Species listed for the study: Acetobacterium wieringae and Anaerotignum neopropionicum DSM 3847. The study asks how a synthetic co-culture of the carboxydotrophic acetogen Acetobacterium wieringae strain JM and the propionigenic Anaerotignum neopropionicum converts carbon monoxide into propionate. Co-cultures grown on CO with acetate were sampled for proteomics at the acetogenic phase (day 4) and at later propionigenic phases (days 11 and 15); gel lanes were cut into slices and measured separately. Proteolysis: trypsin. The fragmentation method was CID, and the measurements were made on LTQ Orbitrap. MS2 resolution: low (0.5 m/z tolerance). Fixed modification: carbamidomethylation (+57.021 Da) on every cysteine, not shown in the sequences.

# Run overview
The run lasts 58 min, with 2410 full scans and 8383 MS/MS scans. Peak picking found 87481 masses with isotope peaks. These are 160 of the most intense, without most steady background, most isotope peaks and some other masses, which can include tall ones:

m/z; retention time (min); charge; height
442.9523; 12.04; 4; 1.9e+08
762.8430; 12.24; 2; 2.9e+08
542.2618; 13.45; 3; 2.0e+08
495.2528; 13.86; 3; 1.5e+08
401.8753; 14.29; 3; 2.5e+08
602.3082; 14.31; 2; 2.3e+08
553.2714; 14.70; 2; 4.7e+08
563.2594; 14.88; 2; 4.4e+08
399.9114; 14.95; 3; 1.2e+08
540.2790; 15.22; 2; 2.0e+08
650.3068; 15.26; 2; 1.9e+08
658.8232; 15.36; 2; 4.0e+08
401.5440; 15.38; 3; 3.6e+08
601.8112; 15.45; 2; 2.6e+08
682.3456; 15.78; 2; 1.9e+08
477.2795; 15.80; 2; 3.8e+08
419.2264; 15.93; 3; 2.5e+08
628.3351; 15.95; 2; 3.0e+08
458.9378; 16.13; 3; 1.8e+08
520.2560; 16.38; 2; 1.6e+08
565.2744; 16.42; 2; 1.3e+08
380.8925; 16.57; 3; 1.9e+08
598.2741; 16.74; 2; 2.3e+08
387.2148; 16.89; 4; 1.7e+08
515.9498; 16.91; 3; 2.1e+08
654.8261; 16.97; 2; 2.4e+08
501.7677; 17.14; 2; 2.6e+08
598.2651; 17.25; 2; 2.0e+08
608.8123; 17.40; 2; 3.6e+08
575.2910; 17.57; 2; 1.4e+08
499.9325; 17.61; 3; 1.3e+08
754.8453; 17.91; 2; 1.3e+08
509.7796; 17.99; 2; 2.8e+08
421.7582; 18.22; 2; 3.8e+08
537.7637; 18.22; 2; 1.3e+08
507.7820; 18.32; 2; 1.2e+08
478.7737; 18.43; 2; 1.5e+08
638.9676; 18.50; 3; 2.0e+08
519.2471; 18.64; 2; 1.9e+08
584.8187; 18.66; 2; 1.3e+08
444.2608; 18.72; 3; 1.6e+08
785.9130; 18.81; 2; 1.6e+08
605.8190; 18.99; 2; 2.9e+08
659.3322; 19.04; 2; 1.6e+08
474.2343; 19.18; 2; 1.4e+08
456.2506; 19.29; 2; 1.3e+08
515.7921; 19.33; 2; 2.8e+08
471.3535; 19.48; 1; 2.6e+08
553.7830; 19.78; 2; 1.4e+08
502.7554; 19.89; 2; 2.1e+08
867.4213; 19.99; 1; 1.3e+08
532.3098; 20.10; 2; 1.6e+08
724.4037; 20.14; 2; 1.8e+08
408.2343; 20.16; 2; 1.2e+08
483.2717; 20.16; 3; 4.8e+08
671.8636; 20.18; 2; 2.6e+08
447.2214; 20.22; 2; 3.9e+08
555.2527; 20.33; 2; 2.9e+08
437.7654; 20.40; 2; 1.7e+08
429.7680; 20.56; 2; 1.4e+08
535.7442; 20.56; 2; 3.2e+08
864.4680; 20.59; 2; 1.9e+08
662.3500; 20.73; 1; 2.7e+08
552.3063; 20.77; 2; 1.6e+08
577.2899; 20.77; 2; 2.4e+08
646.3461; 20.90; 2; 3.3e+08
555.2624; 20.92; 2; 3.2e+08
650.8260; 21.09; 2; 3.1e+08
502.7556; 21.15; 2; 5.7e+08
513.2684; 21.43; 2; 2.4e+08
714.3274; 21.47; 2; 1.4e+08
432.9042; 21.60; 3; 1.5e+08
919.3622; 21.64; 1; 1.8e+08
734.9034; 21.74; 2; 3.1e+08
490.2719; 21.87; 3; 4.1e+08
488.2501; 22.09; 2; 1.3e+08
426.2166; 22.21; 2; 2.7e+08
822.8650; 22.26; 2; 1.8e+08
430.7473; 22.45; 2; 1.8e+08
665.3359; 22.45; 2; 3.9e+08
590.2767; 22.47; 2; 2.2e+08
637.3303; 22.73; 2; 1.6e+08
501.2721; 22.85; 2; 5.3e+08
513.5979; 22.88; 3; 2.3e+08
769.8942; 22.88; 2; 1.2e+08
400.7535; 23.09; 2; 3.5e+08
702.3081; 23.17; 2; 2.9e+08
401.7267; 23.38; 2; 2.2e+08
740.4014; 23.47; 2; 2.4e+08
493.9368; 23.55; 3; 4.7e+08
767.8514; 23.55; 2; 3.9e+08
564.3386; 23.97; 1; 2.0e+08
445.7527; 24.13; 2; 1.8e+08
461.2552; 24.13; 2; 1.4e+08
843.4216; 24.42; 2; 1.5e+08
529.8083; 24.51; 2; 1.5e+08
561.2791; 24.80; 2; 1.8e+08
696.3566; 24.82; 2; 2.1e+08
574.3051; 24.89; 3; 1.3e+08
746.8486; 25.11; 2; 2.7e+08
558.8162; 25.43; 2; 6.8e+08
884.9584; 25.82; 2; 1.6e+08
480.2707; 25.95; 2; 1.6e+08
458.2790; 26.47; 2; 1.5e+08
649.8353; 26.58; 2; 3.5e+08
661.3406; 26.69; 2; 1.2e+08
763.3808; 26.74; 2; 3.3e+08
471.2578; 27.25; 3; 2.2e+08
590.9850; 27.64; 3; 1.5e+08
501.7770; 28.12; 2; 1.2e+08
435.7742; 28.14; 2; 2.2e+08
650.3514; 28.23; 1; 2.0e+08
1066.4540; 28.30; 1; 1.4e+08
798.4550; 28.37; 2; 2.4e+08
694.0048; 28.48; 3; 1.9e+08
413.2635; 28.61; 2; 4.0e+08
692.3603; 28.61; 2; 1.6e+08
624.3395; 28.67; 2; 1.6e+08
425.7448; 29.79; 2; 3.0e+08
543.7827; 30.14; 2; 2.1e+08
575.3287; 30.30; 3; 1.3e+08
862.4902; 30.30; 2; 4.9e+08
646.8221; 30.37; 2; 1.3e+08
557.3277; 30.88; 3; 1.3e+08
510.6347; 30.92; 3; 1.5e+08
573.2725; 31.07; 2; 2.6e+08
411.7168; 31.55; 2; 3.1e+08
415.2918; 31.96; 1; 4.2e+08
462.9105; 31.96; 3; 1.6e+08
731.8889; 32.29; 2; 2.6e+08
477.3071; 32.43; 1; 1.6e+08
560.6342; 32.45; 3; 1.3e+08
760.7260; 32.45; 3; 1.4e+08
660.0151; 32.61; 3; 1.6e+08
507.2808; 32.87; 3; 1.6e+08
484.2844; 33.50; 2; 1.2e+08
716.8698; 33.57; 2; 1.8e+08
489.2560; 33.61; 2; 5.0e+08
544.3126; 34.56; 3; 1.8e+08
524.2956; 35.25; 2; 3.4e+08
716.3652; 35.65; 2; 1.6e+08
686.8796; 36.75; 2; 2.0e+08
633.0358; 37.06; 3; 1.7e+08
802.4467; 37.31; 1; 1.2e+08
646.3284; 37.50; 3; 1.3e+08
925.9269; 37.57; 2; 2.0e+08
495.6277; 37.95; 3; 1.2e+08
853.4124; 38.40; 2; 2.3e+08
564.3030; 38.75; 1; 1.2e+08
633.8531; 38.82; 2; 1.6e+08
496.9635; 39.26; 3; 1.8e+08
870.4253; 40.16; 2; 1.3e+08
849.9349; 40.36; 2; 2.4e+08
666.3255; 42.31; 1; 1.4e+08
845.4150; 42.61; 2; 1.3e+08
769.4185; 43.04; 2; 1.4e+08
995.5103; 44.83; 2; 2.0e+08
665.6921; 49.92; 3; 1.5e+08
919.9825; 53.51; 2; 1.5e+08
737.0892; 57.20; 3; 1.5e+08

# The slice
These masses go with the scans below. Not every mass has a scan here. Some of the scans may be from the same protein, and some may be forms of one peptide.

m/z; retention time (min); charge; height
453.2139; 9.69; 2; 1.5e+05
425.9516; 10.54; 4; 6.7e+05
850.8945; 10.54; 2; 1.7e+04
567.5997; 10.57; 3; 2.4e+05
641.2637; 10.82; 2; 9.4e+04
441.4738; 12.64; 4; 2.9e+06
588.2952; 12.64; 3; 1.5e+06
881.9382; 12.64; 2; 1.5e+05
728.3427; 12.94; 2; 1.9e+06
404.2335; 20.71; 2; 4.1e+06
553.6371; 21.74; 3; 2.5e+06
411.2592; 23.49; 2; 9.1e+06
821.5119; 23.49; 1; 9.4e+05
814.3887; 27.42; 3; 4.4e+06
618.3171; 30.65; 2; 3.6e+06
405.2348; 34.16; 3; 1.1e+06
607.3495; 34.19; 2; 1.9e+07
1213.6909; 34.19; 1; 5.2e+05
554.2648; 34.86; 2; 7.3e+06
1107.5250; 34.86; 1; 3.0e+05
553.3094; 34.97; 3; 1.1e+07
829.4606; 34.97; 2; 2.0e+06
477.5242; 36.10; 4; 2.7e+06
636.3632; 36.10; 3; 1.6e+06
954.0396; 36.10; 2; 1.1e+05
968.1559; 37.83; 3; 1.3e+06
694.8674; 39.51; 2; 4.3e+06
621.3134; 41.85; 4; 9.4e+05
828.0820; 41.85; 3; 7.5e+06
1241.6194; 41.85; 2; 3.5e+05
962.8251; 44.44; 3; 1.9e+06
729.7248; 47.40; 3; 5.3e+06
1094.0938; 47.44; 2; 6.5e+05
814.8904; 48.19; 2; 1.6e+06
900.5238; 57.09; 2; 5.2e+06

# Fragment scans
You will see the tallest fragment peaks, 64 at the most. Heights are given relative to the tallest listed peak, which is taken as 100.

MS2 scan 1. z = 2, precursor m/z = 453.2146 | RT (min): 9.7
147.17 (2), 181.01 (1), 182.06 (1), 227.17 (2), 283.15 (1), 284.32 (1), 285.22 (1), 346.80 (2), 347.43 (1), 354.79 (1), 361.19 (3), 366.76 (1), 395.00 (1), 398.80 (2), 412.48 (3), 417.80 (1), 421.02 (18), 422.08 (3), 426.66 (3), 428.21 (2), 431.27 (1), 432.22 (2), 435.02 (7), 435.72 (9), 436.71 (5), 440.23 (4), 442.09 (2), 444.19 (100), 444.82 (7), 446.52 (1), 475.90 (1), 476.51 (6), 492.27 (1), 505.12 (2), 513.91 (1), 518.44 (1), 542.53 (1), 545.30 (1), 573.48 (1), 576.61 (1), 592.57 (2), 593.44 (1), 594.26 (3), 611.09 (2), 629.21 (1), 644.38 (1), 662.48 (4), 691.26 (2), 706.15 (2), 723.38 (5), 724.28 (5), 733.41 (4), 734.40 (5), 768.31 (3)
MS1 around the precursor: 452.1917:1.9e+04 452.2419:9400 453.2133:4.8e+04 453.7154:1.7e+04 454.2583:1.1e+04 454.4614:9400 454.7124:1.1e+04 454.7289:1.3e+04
Peaks accounted for: y3 361.19, y4 476.51, y6 662.48, parent-H2O++ 444.19
Leading candidate: QDGEDTLK
Confidence in the match: fairly confident
Source protein: Multidrug effflux MFS transporter (FXB42_10250, A0A5D0WL12)

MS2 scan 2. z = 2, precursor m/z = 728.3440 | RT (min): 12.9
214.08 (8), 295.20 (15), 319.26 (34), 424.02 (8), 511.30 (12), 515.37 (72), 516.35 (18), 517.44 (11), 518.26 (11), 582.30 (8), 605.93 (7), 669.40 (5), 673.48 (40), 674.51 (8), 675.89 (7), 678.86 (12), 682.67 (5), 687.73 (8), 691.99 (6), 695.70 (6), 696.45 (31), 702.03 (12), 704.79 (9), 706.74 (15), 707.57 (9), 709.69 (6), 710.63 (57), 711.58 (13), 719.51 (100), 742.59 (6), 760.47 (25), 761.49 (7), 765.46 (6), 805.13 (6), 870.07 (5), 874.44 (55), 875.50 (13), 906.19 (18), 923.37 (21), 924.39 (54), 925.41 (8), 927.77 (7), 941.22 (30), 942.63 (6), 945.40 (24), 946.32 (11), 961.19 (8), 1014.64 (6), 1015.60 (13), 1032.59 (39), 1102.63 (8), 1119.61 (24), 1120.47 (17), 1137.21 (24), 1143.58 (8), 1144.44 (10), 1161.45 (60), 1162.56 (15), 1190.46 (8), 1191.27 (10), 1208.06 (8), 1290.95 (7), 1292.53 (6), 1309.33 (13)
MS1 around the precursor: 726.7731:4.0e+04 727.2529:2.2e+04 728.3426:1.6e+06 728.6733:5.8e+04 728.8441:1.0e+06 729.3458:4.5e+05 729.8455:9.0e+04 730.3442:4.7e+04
Peaks accounted for: y3 319.26, y5 515.37, y7 673.48, y8 760.47, y9 874.44, y10 945.40, y11 1032.59, y12 1161.45, b2 295.20, b3 424.02, b4 511.30, b5 582.30, b6 696.45, b9 941.22, y8-H2O 742.59, y11-H2O 1014.64, y11-NH3 1015.60, y12-H2O 1143.58, b7-H2O 765.46, b9-H2O 923.37, b9-NH3 924.39, b11-H2O 1119.61, b12-H2O 1190.46, b13-NH3 1292.53, parent-H2O++ 719.51, y5 iso1 516.35, y7 iso1 674.51, y8 iso1 761.49, y9 iso1 875.50, b9-NH3 iso1 925.41, y10 iso1 946.32, y12 iso1 1162.56
Leading candidate: FM[Oxidation]ESANSGTPVATK
Confidence in the match: confident
Source protein: Flagellar hook protein FlgE (FXB42_08600, A0A5D0WNK6)

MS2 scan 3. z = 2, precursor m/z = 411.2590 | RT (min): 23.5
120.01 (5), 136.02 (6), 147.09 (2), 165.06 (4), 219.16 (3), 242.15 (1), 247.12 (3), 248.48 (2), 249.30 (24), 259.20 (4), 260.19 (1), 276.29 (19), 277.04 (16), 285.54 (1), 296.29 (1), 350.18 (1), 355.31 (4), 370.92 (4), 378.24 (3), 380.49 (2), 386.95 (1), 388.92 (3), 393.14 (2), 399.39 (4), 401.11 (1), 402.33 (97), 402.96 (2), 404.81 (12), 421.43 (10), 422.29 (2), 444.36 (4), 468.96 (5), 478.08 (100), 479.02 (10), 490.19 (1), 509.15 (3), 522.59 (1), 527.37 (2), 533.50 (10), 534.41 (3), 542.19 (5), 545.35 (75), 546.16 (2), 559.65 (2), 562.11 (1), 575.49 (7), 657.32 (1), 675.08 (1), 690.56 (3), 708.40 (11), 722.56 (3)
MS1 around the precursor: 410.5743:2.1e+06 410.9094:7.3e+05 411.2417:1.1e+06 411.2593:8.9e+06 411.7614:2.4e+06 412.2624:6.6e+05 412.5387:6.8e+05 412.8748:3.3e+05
Peaks accounted for: y4 444.36, y5 545.35, y6 708.40, b2 277.04, b3 378.24, b2-H2O 259.20, a2 249.30, parent-H2O++ 402.33, imm Y 136.02, y5 iso1 546.16
Leading candidate: LYTALIK
Confidence in the match: confident
Source protein: Glutamate--tRNA ligase (gltX, A0A5D0WWI7)

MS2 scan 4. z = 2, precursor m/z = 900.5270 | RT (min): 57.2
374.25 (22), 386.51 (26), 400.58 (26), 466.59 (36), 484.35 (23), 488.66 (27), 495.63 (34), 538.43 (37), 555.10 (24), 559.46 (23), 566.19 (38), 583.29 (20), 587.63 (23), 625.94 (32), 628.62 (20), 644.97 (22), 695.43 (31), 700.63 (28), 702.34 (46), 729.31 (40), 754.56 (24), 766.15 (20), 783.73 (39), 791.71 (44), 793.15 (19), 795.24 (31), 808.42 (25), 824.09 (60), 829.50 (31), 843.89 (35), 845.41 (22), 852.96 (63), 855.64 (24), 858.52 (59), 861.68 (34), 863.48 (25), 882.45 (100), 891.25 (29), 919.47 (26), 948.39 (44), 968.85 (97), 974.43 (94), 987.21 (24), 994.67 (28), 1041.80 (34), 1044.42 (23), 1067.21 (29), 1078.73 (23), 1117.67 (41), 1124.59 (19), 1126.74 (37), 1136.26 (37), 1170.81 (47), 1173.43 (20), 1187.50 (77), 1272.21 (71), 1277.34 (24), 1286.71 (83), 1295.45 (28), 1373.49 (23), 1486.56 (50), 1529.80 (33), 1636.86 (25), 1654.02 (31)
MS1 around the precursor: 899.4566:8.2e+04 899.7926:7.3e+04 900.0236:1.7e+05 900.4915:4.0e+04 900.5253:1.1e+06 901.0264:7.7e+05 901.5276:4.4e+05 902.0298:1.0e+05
Peaks accounted for: y3 374.25, y6 729.31, y7 858.52, y11 1286.71, y12 1373.49, y15++ 843.89, b8 829.50, b15 1654.02, y5-NH3 583.29, b15-NH3 1636.86
Leading candidate: IITVSDSILEELINLK
Confidence in the match: leaning
Source protein: Flagellar hook protein FlgE (FXB42_08600, A0A5D0WNK6), if the peptide is right

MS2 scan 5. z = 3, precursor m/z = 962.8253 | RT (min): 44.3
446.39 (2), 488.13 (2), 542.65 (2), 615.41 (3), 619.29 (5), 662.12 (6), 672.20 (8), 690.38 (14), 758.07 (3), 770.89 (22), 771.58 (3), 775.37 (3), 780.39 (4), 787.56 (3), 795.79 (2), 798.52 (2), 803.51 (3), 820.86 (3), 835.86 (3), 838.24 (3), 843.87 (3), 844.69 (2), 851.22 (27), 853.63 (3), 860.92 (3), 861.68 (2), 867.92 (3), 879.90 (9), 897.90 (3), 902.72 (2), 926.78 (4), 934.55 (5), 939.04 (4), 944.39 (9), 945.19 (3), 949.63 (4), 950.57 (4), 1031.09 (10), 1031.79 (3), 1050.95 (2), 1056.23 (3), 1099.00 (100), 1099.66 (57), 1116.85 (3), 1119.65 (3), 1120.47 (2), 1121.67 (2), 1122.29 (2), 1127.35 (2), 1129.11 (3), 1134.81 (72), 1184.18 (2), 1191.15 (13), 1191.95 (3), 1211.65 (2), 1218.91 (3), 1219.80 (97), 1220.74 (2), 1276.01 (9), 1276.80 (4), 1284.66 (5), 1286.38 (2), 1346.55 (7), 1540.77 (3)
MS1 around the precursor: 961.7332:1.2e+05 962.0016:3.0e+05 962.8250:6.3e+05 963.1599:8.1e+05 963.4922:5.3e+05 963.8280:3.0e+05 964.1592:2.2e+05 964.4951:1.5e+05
Peaks accounted for: y14 1540.77, y14++ 770.89, y17++ 934.55, y20++ 1099.00, y21++ 1134.81, y22++ 1191.15, y23++ 1219.80, y24++ 1276.01, y24+++ 851.22, b6 619.29, b7 690.38, b8 787.56, b13 1346.55, b16++ 843.87, b5-H2O 488.13, b7-H2O 672.20
Leading candidate: DGYIGLAPMTDLVPQDVQDKVNEVAAK
Confidence in the match: fairly confident
Source protein: Purine-binding protein (CLNEO_05690, A0A136WJ53, Anaerotignum neopropionicum)

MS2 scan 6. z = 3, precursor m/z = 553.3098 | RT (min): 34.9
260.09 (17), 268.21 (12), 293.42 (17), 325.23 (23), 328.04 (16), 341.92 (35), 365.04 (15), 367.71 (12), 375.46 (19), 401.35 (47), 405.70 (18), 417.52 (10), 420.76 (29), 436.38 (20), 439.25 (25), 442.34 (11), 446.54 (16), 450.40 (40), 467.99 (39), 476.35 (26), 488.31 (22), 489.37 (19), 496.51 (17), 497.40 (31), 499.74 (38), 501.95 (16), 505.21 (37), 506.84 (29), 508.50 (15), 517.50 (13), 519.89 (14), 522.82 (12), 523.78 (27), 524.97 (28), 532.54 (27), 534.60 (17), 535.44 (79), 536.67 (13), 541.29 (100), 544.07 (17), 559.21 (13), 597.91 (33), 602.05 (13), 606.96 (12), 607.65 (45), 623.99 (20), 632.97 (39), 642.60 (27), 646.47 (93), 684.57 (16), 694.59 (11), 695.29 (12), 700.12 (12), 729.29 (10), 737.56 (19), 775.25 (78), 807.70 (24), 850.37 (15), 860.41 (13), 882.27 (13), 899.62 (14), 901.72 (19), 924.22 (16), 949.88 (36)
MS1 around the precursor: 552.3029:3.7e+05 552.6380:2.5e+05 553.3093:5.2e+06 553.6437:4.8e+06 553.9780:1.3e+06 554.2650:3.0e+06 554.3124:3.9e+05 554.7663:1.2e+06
Peaks accounted for: y2 260.09, y5 559.21, y6 646.47, b7 729.29, b9++ 450.40, b10++ 506.84, b12++ 606.96, b13++ 642.60, b14++ 700.12, b12-H2O++ 597.91, b11-H2O++ or y5-H2O 541.29
Leading candidate: IRDTGDAGLISLADLK
Confidence in the match: confident
Source protein: Threonine--tRNA ligase (thrZ, A0A1F2PGB1)

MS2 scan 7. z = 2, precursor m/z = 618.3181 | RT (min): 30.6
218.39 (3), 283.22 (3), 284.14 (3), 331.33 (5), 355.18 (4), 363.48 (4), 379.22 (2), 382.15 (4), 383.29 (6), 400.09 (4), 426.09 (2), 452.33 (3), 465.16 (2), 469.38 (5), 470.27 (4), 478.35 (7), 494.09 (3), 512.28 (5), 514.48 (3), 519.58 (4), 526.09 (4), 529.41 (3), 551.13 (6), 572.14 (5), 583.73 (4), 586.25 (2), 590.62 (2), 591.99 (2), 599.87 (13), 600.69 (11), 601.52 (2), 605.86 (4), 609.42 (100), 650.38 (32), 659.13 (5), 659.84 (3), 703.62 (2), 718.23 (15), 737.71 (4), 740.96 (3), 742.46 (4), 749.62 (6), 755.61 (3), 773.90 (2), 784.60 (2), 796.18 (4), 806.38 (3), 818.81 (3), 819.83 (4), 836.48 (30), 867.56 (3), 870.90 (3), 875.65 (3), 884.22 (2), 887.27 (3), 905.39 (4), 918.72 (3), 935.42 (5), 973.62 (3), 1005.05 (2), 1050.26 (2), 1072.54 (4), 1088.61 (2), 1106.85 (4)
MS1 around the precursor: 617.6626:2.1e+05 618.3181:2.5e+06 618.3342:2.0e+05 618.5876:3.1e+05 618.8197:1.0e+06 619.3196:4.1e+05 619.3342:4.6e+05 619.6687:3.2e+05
Peaks accounted for: y3 331.33, y4 478.35, y6 650.38, y8 836.48, b4 400.09, b6 586.25, b9 905.39, b3-H2O 283.22, b4-H2O 382.15, b4-NH3 383.29, b11-NH3 1072.54, parent-H2O++ 609.42
Leading candidate: QGDVSVGDFLAK
Confidence in the match: confident
Source protein: Glutamate--tRNA ligase (gltX, A0A5D0WWI7)

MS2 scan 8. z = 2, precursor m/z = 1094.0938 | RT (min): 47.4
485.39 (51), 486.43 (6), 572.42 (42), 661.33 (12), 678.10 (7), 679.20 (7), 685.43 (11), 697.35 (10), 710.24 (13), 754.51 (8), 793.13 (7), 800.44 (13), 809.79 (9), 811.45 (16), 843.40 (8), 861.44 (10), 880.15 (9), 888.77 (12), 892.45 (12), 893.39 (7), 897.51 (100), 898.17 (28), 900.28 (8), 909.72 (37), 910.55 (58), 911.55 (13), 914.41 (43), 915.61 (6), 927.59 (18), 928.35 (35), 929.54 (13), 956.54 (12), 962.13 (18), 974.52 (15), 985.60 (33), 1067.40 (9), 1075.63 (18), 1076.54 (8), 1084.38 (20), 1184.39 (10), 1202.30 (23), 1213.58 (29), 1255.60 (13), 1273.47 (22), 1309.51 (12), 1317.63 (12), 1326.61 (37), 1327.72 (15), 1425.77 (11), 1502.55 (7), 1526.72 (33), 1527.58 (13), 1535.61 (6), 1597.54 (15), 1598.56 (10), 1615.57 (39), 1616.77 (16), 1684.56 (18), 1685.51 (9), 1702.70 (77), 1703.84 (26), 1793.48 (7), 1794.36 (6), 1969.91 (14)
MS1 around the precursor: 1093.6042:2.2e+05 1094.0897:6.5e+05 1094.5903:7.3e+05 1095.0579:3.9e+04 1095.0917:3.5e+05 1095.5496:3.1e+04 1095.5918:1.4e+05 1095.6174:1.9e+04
Peaks accounted for: y5 485.39, y6 572.42, y7 685.43, y8 800.44, y9 914.41, y10 985.60, y11 1084.38, y12 1213.58, y13 1326.61, y14 1425.77, y15 1526.72, y18++ 897.51, y19++ 962.13, b6 661.33, b8 861.44, b9 974.52, b11 1202.30, b12 1273.47, b14 1502.55, b15 1615.57, b16 1702.70, b19 1969.91, y11-NH3 1067.40, y13-NH3 1309.51, y16-H2O++ 811.45, b8-H2O 843.40, b9-H2O 956.54, b11-H2O 1184.39, b12-H2O 1255.60, y5 iso1 486.43, y9 iso1 915.61, y13 iso1 1327.72, y15 iso1 1527.58, b15 iso1 1616.77, b16 iso1 1703.84
Leading candidate: TYEPGITVLEVANDISPGLAK
Confidence in the match: fairly confident
Source protein: Threonine--tRNA ligase (thrZ, A0A1F2PGB1)

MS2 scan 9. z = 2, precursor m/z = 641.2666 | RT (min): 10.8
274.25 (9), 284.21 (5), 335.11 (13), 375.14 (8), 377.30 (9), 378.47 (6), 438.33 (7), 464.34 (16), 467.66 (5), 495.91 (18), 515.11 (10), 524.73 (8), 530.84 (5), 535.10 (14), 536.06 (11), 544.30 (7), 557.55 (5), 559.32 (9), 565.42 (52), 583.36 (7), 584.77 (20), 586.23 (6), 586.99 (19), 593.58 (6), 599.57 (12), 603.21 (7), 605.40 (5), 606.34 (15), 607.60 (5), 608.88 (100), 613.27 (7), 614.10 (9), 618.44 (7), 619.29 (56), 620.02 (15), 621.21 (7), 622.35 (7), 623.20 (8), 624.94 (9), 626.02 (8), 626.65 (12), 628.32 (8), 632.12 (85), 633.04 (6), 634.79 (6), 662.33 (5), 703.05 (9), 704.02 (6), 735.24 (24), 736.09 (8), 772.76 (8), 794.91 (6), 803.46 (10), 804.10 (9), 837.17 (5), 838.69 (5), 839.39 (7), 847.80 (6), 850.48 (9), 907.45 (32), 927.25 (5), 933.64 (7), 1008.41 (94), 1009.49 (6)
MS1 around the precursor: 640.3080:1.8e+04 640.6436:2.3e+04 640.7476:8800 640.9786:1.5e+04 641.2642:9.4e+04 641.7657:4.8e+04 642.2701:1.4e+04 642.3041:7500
Peaks accounted for: y2 335.11, y3 464.34, y4 535.10, y5 606.34, y6 735.24, y7 850.48, y8 907.45, y9 1008.41, y10++ 584.77, b2 274.25, b3 375.14, y9-H2O++ 495.91, parent-H2O++ 632.12, y6 iso1 736.09, y9 iso1 1009.49
Leading candidate: ICTGDEAAECR
Confidence in the match: confident
Source protein: [FeFe] hydrogenase H-cluster radical SAM maturase HydE (hydE, A0A5D0WPW4)

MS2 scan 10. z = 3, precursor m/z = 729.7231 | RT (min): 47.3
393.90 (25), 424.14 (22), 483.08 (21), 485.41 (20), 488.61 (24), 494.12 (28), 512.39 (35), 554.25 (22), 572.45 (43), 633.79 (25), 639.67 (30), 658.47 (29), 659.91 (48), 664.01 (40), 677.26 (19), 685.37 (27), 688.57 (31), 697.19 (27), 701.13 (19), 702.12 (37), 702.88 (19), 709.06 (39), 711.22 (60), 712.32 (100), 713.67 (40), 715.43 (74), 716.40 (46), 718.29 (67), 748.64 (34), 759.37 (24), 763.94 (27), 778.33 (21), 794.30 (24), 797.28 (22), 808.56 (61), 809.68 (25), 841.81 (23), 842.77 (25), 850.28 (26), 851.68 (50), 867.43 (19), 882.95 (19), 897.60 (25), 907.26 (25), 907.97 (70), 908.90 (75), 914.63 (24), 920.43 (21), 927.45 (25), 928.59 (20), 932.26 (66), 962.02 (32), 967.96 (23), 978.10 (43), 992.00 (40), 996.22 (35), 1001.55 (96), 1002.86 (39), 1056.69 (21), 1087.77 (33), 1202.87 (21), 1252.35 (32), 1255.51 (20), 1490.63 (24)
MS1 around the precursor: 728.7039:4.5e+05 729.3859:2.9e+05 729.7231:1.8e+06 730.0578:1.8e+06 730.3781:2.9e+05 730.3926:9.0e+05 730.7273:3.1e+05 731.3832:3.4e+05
The same neutral mass as scan 8, in a different charge state and at about the same time. Shared peaks include scan 8's y5, y6, y7, y9, y18++ and y19++.
Peaks accounted for: y5 485.41, y6 572.45, y7 685.37, y9 914.63, y13++ 664.01, y14++ 713.67, y15++ 763.94, y18++ 897.60, y19++ 962.02, b15++ 808.56, y6-H2O 554.25
Leading candidate: TYEPGITVLEVANDISPGLAK
Confidence in the match: fairly confident
Source protein: Threonine--tRNA ligase (thrZ, A0A1F2PGB1)

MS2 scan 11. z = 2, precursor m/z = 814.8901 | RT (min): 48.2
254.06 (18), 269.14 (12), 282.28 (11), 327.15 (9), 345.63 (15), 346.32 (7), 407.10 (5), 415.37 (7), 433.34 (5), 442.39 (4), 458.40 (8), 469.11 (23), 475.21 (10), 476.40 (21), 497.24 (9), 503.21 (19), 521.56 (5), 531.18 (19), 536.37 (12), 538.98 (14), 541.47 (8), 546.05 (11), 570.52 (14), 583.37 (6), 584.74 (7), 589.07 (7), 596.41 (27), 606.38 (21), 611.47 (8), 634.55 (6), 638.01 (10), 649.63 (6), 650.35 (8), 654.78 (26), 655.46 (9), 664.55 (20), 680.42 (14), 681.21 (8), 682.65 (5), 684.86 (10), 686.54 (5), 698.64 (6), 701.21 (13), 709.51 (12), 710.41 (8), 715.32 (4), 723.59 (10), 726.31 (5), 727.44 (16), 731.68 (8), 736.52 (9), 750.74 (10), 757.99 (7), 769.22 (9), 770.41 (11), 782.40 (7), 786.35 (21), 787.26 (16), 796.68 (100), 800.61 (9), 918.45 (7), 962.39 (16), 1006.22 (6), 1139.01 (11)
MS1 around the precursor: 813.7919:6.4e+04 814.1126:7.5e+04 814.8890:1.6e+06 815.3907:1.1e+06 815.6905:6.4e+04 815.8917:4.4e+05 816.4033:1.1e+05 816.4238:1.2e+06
Peaks accounted for: -
Leading candidate: unknown

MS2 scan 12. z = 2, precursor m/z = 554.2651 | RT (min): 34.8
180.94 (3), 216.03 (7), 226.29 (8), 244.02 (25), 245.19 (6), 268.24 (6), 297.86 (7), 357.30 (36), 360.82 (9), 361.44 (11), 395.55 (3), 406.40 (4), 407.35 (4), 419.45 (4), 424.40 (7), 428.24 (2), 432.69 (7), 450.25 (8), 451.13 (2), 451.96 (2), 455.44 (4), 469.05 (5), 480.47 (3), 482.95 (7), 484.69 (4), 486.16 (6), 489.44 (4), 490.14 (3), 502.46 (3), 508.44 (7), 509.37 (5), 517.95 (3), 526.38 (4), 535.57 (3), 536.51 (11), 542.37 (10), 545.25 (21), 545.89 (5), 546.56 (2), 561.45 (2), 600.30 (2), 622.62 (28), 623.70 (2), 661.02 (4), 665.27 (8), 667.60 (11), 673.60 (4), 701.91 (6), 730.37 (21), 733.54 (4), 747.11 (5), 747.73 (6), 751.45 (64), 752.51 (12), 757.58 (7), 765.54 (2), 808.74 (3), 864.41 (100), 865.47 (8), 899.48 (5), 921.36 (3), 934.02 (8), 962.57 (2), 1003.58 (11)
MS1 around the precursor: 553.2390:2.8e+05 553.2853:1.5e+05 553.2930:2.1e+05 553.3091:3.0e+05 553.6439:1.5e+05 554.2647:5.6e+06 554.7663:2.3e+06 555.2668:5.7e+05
Peaks accounted for: y2 361.44, y3 508.44, y4 622.62, y5 751.45, y6 864.41, b2 244.02, b3 357.30, b5 600.30, b2-H2O 226.29, b6-NH3 730.37, parent-H2O++ 545.25, y4 iso1 623.70, y5 iso1 752.51, y6 iso1 865.47
Leading candidate: NELENFWR
Confidence in the match: confident
Source protein: Threonine--tRNA ligase (thrZ, A0A1F2PGB1)

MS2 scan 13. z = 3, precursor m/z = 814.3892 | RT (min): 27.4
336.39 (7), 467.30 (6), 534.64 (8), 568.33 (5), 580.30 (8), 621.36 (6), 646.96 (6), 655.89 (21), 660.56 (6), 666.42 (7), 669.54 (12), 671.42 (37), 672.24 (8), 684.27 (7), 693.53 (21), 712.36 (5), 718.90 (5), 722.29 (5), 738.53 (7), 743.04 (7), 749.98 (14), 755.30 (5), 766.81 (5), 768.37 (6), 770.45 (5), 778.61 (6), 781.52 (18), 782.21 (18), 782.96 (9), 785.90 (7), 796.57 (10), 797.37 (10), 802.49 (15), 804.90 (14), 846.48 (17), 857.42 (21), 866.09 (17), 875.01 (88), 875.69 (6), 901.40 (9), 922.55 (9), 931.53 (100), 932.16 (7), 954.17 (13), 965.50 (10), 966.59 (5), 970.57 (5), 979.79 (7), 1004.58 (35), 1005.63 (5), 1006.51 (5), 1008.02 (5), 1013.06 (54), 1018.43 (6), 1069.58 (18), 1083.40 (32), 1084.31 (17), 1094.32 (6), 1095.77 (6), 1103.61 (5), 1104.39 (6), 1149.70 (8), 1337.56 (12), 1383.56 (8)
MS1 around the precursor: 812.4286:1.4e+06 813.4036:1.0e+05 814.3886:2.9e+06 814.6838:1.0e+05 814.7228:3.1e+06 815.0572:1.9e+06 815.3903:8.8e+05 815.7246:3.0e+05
Peaks accounted for: y6 684.27, y7 755.30, y9 970.57, y16++ 846.48, y17++ 875.01, y18++ 931.53, y19++ 1013.06, y22+++ 781.52, b5 580.30, b6 693.53, b9 965.50, y6-H2O 666.42, y17-H2O++ 866.09, y18-H2O++ 922.55, b9 iso1 966.59
Leading candidate: VGFIYIGSQNDGGYSQAQHNGTK
Confidence in the match: fairly confident
Source protein: Purine-binding protein (CLNEO_05690, A0A136WJ53, Anaerotignum neopropionicum)

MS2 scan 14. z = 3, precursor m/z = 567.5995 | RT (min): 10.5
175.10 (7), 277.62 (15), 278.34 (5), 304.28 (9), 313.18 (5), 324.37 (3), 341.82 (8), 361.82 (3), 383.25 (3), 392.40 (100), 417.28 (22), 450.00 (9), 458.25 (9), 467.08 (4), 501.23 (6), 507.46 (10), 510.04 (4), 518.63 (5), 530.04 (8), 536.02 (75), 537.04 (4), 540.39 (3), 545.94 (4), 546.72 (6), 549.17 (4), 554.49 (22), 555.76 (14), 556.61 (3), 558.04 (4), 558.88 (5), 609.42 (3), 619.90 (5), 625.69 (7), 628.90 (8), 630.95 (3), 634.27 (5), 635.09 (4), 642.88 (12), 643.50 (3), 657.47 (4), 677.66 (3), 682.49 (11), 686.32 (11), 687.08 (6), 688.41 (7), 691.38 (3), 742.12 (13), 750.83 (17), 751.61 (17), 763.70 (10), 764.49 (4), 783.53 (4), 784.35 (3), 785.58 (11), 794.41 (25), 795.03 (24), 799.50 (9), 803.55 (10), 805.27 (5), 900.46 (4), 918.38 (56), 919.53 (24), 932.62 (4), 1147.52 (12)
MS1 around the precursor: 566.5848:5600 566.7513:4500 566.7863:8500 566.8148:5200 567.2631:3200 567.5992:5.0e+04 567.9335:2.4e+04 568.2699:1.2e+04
Peaks accounted for: y1 175.10, y2 304.28, y4 554.49, y6 682.49, y6++ 341.82, y7 783.53, y7++ 392.40, y8++ 450.00, y9++ 507.46, y12++ 686.32, y12+++ 458.25, y13++ 750.83, y14++ 794.41, b6 688.41, b7 803.55, b8 918.38, b11 1147.52, b14++ 763.70, y13-H2O++ 742.12, b8-H2O 900.46, y3 or b4 417.28, b12++ or y11++ 642.88, y14-H2O++ or b7-H2O 785.58, b8 iso1 919.53
Leading candidate: LSESRDDDTGAHIER
Confidence in the match: confident
Source protein: HD domain-containing protein (FXB42_06895, A0A5D0WQ51)

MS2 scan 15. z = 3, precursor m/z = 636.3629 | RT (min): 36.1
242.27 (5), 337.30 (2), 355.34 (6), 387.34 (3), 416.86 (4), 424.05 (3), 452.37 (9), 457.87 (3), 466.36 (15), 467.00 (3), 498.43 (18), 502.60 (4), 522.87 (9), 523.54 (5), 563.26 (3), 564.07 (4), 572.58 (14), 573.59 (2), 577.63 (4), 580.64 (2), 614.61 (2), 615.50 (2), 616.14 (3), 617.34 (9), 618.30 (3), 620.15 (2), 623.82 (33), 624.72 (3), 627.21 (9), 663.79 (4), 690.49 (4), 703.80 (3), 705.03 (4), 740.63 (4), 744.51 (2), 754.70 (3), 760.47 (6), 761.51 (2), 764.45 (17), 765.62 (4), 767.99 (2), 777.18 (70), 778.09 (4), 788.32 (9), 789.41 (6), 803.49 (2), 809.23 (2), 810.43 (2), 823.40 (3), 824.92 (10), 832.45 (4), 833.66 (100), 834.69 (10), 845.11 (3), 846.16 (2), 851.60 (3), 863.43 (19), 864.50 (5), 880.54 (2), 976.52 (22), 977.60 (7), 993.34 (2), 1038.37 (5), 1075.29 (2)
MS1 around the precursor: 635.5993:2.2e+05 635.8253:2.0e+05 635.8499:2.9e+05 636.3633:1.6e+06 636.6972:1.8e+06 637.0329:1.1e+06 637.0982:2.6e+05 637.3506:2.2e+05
Peaks accounted for: y3 387.34, y5 617.34, y6 764.45, y7 863.43, y8 976.52, y13++ 777.18, y14++ 833.66, b2 242.27, b3 355.34, b4 452.37, b7 832.45, b8++ 466.36, b9++ 522.87, b10++ 572.58, b3-H2O 337.30, y14-NH3++ or y14-H2O++ 824.92, y5 iso1 618.30, y6 iso1 765.62, y7 iso1 864.50, y8 iso1 977.60
Leading candidate: LKLPENHVIVFDDLVR
Confidence in the match: confident
Source protein: Glutamate--tRNA ligase (gltX, A0A5D0WWI7)

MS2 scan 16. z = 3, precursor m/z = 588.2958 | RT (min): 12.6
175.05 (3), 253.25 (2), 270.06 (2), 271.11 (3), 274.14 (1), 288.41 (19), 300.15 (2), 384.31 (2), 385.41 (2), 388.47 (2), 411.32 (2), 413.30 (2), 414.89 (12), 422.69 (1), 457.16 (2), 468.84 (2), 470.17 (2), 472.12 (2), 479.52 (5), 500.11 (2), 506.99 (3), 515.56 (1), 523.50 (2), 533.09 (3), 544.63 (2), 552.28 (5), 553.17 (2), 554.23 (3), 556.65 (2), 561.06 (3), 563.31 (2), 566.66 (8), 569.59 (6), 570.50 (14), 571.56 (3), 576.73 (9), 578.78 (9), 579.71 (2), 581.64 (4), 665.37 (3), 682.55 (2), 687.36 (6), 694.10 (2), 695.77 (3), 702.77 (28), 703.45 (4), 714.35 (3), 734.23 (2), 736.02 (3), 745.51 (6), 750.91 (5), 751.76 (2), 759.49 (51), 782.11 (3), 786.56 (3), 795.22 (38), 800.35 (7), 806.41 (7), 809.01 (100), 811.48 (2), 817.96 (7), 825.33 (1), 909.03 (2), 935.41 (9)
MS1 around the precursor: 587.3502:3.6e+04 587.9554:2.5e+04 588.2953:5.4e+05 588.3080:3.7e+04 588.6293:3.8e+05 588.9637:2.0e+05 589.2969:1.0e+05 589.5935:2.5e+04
Peaks accounted for: y7++ 414.89, y11++ 665.37, b4 563.31, b6 806.41, b7 935.41, b11++ 702.77, b12++ 759.49, b13++ 809.01
Leading candidate: YNRENEESRPELVK
Confidence in the match: confident
Source protein: Corrinoid adenosyltransferase (FXB42_08285, A0A5D0WNT5)

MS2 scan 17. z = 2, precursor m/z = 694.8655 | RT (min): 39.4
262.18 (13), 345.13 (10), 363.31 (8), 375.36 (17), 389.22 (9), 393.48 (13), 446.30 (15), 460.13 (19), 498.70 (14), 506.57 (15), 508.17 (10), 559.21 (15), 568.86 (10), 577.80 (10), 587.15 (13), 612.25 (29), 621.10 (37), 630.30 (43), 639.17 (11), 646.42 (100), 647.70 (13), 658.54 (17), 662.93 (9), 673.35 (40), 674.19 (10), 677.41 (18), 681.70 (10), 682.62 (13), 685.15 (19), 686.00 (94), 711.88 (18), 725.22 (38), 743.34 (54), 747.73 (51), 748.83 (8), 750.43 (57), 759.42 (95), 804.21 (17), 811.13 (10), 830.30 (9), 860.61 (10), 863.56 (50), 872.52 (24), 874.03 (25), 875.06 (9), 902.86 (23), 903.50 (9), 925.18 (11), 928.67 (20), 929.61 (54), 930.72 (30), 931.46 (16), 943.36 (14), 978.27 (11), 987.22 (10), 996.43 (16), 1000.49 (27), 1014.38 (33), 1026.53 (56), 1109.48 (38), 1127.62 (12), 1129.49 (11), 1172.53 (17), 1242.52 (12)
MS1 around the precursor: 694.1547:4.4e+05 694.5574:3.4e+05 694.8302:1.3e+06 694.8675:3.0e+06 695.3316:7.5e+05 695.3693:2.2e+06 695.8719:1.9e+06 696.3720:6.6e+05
Relative to scan 6, this peptide measures about 269.19 Da lighter. Recurring here: that scan's y5 and y6. Moved by the same mass: that scan's b7 to 460.13 (b5 here).
Peaks accounted for: y4 446.30, y5 559.21, y6 646.42, y7 759.42, y8 872.52, y9 929.61, y10 1000.49, y12 1172.53, b4 389.22, b5 460.13, b7 630.30, b8 743.34, b9 830.30, b10 943.36, b11 1014.38, b12 1129.49, b13 1242.52, b7-H2O 612.25, b11-H2O 996.43, parent-H2O++ 686.00, y9 iso1 930.72
Leading candidate: DTGDAGLISLADLK
Confidence in the match: confident
Source protein: Threonine--tRNA ligase (thrZ, A0A1F2PGB1)

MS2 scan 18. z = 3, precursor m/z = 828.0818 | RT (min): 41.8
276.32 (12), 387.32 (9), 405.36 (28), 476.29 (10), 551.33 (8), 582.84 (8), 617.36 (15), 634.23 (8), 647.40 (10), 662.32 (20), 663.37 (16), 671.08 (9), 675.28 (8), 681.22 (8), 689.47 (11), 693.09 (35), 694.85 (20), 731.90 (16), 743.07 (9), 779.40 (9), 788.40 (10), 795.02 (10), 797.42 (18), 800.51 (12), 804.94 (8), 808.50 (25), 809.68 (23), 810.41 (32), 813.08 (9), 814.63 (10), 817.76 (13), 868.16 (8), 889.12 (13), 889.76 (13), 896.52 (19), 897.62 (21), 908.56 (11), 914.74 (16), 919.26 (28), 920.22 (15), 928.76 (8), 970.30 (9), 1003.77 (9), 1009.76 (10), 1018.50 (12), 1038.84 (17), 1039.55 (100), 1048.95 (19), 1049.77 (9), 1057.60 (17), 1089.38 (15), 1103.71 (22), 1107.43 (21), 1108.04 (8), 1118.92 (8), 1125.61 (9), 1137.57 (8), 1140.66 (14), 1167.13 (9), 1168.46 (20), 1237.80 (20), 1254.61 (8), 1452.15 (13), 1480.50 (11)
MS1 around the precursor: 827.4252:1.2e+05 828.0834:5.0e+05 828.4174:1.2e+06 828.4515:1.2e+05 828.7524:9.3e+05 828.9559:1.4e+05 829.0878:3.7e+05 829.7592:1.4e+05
Peaks accounted for: y2 276.32, y3 405.36, y4 476.29, y6 689.47, b10 1137.57, b11++ 634.23, b14++ 797.42, b16++ 897.62, b19++ 1039.55, b21++ 1168.46, b12-H2O++ 675.28, b13-H2O++ 731.90, b14-H2O++ 788.40
Leading candidate: AVQEYFGDKVETIIAENVAEEK
Confidence in the match: confident
Source protein: Purine-binding protein (CLNEO_05690, A0A136WJ53, Anaerotignum neopropionicum)

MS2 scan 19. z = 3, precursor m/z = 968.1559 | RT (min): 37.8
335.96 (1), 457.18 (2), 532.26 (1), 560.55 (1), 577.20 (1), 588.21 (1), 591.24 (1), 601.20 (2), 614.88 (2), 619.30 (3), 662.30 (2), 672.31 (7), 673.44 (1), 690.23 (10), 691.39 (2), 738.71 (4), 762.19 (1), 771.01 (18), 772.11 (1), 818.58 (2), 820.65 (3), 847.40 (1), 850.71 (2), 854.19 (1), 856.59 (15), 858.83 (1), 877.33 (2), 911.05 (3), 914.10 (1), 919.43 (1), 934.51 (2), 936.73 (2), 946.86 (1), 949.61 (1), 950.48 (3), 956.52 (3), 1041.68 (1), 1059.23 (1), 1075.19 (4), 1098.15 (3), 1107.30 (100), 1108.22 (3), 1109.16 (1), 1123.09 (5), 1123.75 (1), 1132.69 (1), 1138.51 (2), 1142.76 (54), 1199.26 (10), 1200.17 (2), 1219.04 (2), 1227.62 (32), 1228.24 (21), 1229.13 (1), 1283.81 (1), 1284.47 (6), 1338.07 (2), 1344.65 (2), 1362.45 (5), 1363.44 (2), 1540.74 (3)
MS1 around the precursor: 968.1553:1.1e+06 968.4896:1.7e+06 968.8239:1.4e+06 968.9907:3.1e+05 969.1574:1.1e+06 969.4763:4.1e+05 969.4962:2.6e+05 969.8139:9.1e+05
Relative to scan 5, the neutral mass is about 15.99 Da heavier. Recurring here: that scan's b6, b7, y14 and y14++. Moved by the same mass, divided by the ion's charge: scan 5's b13 to 1362.45, y20++ to 1107.30, y21++ to 1142.76, y22++ to 1199.26, y23++ to 1227.62.
Peaks accounted for: y14 1540.74, y14++ 771.01, y15++ 820.65, y16++ 877.33, y20++ 1107.30, y21++ 1142.76, y22++ 1199.26, y23++ 1227.62, y24++ 1284.47, y24+++ 856.59, y25+++ 911.05, b6 619.30, b7 690.23, b13 1362.45, y20-H2O++ 1098.15, b7-H2O 672.31, b7-H2O iso1 673.44, b7 iso1 691.39, b13 iso1 1363.44
Leading candidate: DGYIGLAPM[Oxidation]TDLVPQDVQDKVNEVAAK
Confidence in the match: fairly confident
Source protein: Purine-binding protein (CLNEO_05690, A0A136WJ53, Anaerotignum neopropionicum)

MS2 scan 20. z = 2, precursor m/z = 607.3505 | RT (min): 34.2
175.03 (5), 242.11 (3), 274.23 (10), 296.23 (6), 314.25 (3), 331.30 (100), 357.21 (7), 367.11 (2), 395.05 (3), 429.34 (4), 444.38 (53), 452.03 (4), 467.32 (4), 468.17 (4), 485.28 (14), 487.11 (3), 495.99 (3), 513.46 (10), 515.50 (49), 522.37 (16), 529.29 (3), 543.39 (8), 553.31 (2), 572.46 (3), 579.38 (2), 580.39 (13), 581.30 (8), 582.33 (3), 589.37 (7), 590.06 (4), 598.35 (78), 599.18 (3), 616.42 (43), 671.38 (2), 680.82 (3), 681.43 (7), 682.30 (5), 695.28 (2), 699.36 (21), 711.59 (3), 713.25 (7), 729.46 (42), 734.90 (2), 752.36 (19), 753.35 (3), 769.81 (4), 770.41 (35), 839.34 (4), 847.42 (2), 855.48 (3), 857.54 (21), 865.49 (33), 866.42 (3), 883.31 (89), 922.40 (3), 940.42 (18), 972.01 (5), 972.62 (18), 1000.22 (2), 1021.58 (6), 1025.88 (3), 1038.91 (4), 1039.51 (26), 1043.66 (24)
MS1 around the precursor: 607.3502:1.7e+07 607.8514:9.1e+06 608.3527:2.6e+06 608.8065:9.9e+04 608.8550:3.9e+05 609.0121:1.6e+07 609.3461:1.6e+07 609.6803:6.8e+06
Peaks accounted for: y1 175.03, y2 274.23, y3 331.30, y4 444.38, y5 515.50, y6 616.42, y7 729.46, y8 857.54, y8++ 429.34, y9 972.62, y10 1043.66, y10++ 522.37, b3 242.11, b4 357.21, b5 485.28, b7 699.36, b8 770.41, b10 940.42, b11 1039.51, y3-NH3 314.25, y10-H2O++ 513.46, b5-H2O 467.32, b5-NH3 468.17, b6-H2O 580.39, b7-H2O 681.43, b8-H2O 752.36, b9-H2O 865.49, b11-H2O 1021.58, a7 671.38, a9 855.48
Leading candidate: GIADQLTAIGVR
Confidence in the match: confident
Source protein: Threonine--tRNA ligase (thrZ, A0A1F2PGB1)

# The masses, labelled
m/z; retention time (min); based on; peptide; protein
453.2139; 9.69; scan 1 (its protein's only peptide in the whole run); QDGEDTLK; Multidrug effflux MFS transporter (A0A5D0WL12) (rests on one peptide)
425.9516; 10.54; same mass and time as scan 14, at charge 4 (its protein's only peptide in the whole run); LSESRDDDTGAHIER; HD domain-containing protein (A0A5D0WQ51) (rests on one peptide)
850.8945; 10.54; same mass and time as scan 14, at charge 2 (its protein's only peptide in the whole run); LSESRDDDTGAHIER; HD domain-containing protein (A0A5D0WQ51) (rests on one peptide)
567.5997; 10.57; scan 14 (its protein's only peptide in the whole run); LSESRDDDTGAHIER; HD domain-containing protein (A0A5D0WQ51) (rests on one peptide)
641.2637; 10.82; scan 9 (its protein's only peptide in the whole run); ICTGDEAAECR; hydE (rests on one peptide)
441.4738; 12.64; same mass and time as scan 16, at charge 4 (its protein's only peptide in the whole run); YNRENEESRPELVK; Corrinoid adenosyltransferase (A0A5D0WNT5) (rests on one peptide)
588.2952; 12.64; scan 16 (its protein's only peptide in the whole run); YNRENEESRPELVK; Corrinoid adenosyltransferase (A0A5D0WNT5) (rests on one peptide)
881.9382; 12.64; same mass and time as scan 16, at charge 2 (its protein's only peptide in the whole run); YNRENEESRPELVK; Corrinoid adenosyltransferase (A0A5D0WNT5) (rests on one peptide)
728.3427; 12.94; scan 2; FM[Oxidation]ESANSGTPVATK; Flagellar hook protein FlgE (A0A5D0WNK6)
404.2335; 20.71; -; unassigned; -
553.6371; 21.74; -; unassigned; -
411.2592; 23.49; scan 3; LYTALIK; gltX
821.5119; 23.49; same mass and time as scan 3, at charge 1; LYTALIK; gltX
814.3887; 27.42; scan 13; VGFIYIGSQNDGGYSQAQHNGTK; Purine-binding protein (A0A136WJ53)
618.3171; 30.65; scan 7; QGDVSVGDFLAK; gltX
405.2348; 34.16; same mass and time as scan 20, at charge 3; GIADQLTAIGVR; thrZ
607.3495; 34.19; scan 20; GIADQLTAIGVR; thrZ
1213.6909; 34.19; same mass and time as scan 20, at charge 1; GIADQLTAIGVR; thrZ
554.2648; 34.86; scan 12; NELENFWR; thrZ
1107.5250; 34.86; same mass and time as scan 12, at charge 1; NELENFWR; thrZ
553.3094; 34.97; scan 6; IRDTGDAGLISLADLK; thrZ
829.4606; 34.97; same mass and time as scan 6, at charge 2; IRDTGDAGLISLADLK; thrZ
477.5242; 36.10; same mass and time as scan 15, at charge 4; LKLPENHVIVFDDLVR; gltX
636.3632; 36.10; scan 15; LKLPENHVIVFDDLVR; gltX
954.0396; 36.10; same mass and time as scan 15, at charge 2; LKLPENHVIVFDDLVR; gltX
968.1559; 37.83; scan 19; DGYIGLAPM[Oxidation]TDLVPQDVQDKVNEVAAK; Purine-binding protein (A0A136WJ53)
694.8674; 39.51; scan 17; DTGDAGLISLADLK; thrZ
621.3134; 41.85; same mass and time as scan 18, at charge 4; AVQEYFGDKVETIIAENVAEEK; Purine-binding protein (A0A136WJ53)
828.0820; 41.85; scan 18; AVQEYFGDKVETIIAENVAEEK; Purine-binding protein (A0A136WJ53)
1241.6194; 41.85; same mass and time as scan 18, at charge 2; AVQEYFGDKVETIIAENVAEEK; Purine-binding protein (A0A136WJ53)
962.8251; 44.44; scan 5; DGYIGLAPMTDLVPQDVQDKVNEVAAK; Purine-binding protein (A0A136WJ53)
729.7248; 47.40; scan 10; TYEPGITVLEVANDISPGLAK; thrZ
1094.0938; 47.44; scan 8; TYEPGITVLEVANDISPGLAK; thrZ
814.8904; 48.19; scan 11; unassigned; -
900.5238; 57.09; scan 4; IITVSDSILEELINLK (uncertain); Flagellar hook protein FlgE (A0A5D0WNK6), if the peptide is right

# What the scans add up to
- Scans 3, 7 and 15: 3 peptides of Glutamate--tRNA ligase (gltX, A0A5D0WWI7). These scans cover residues 161-176, 261-272 and 413-419 of its 492 residues.
- Scans 5, 13, 18 and 19: 3 peptides of Purine-binding protein (CLNEO_05690, A0A136WJ53, Anaerotignum neopropionicum). These scans cover residues 47-91 and 302-328 of its 376 residues.
- Scans 6, 8, 10, 12, 17 and 20: 5 peptides of Threonine--tRNA ligase (thrZ, A0A1F2PGB1). These scans cover residues 13-33, 274-281, 555-566 and 608-623 of its 638 residues.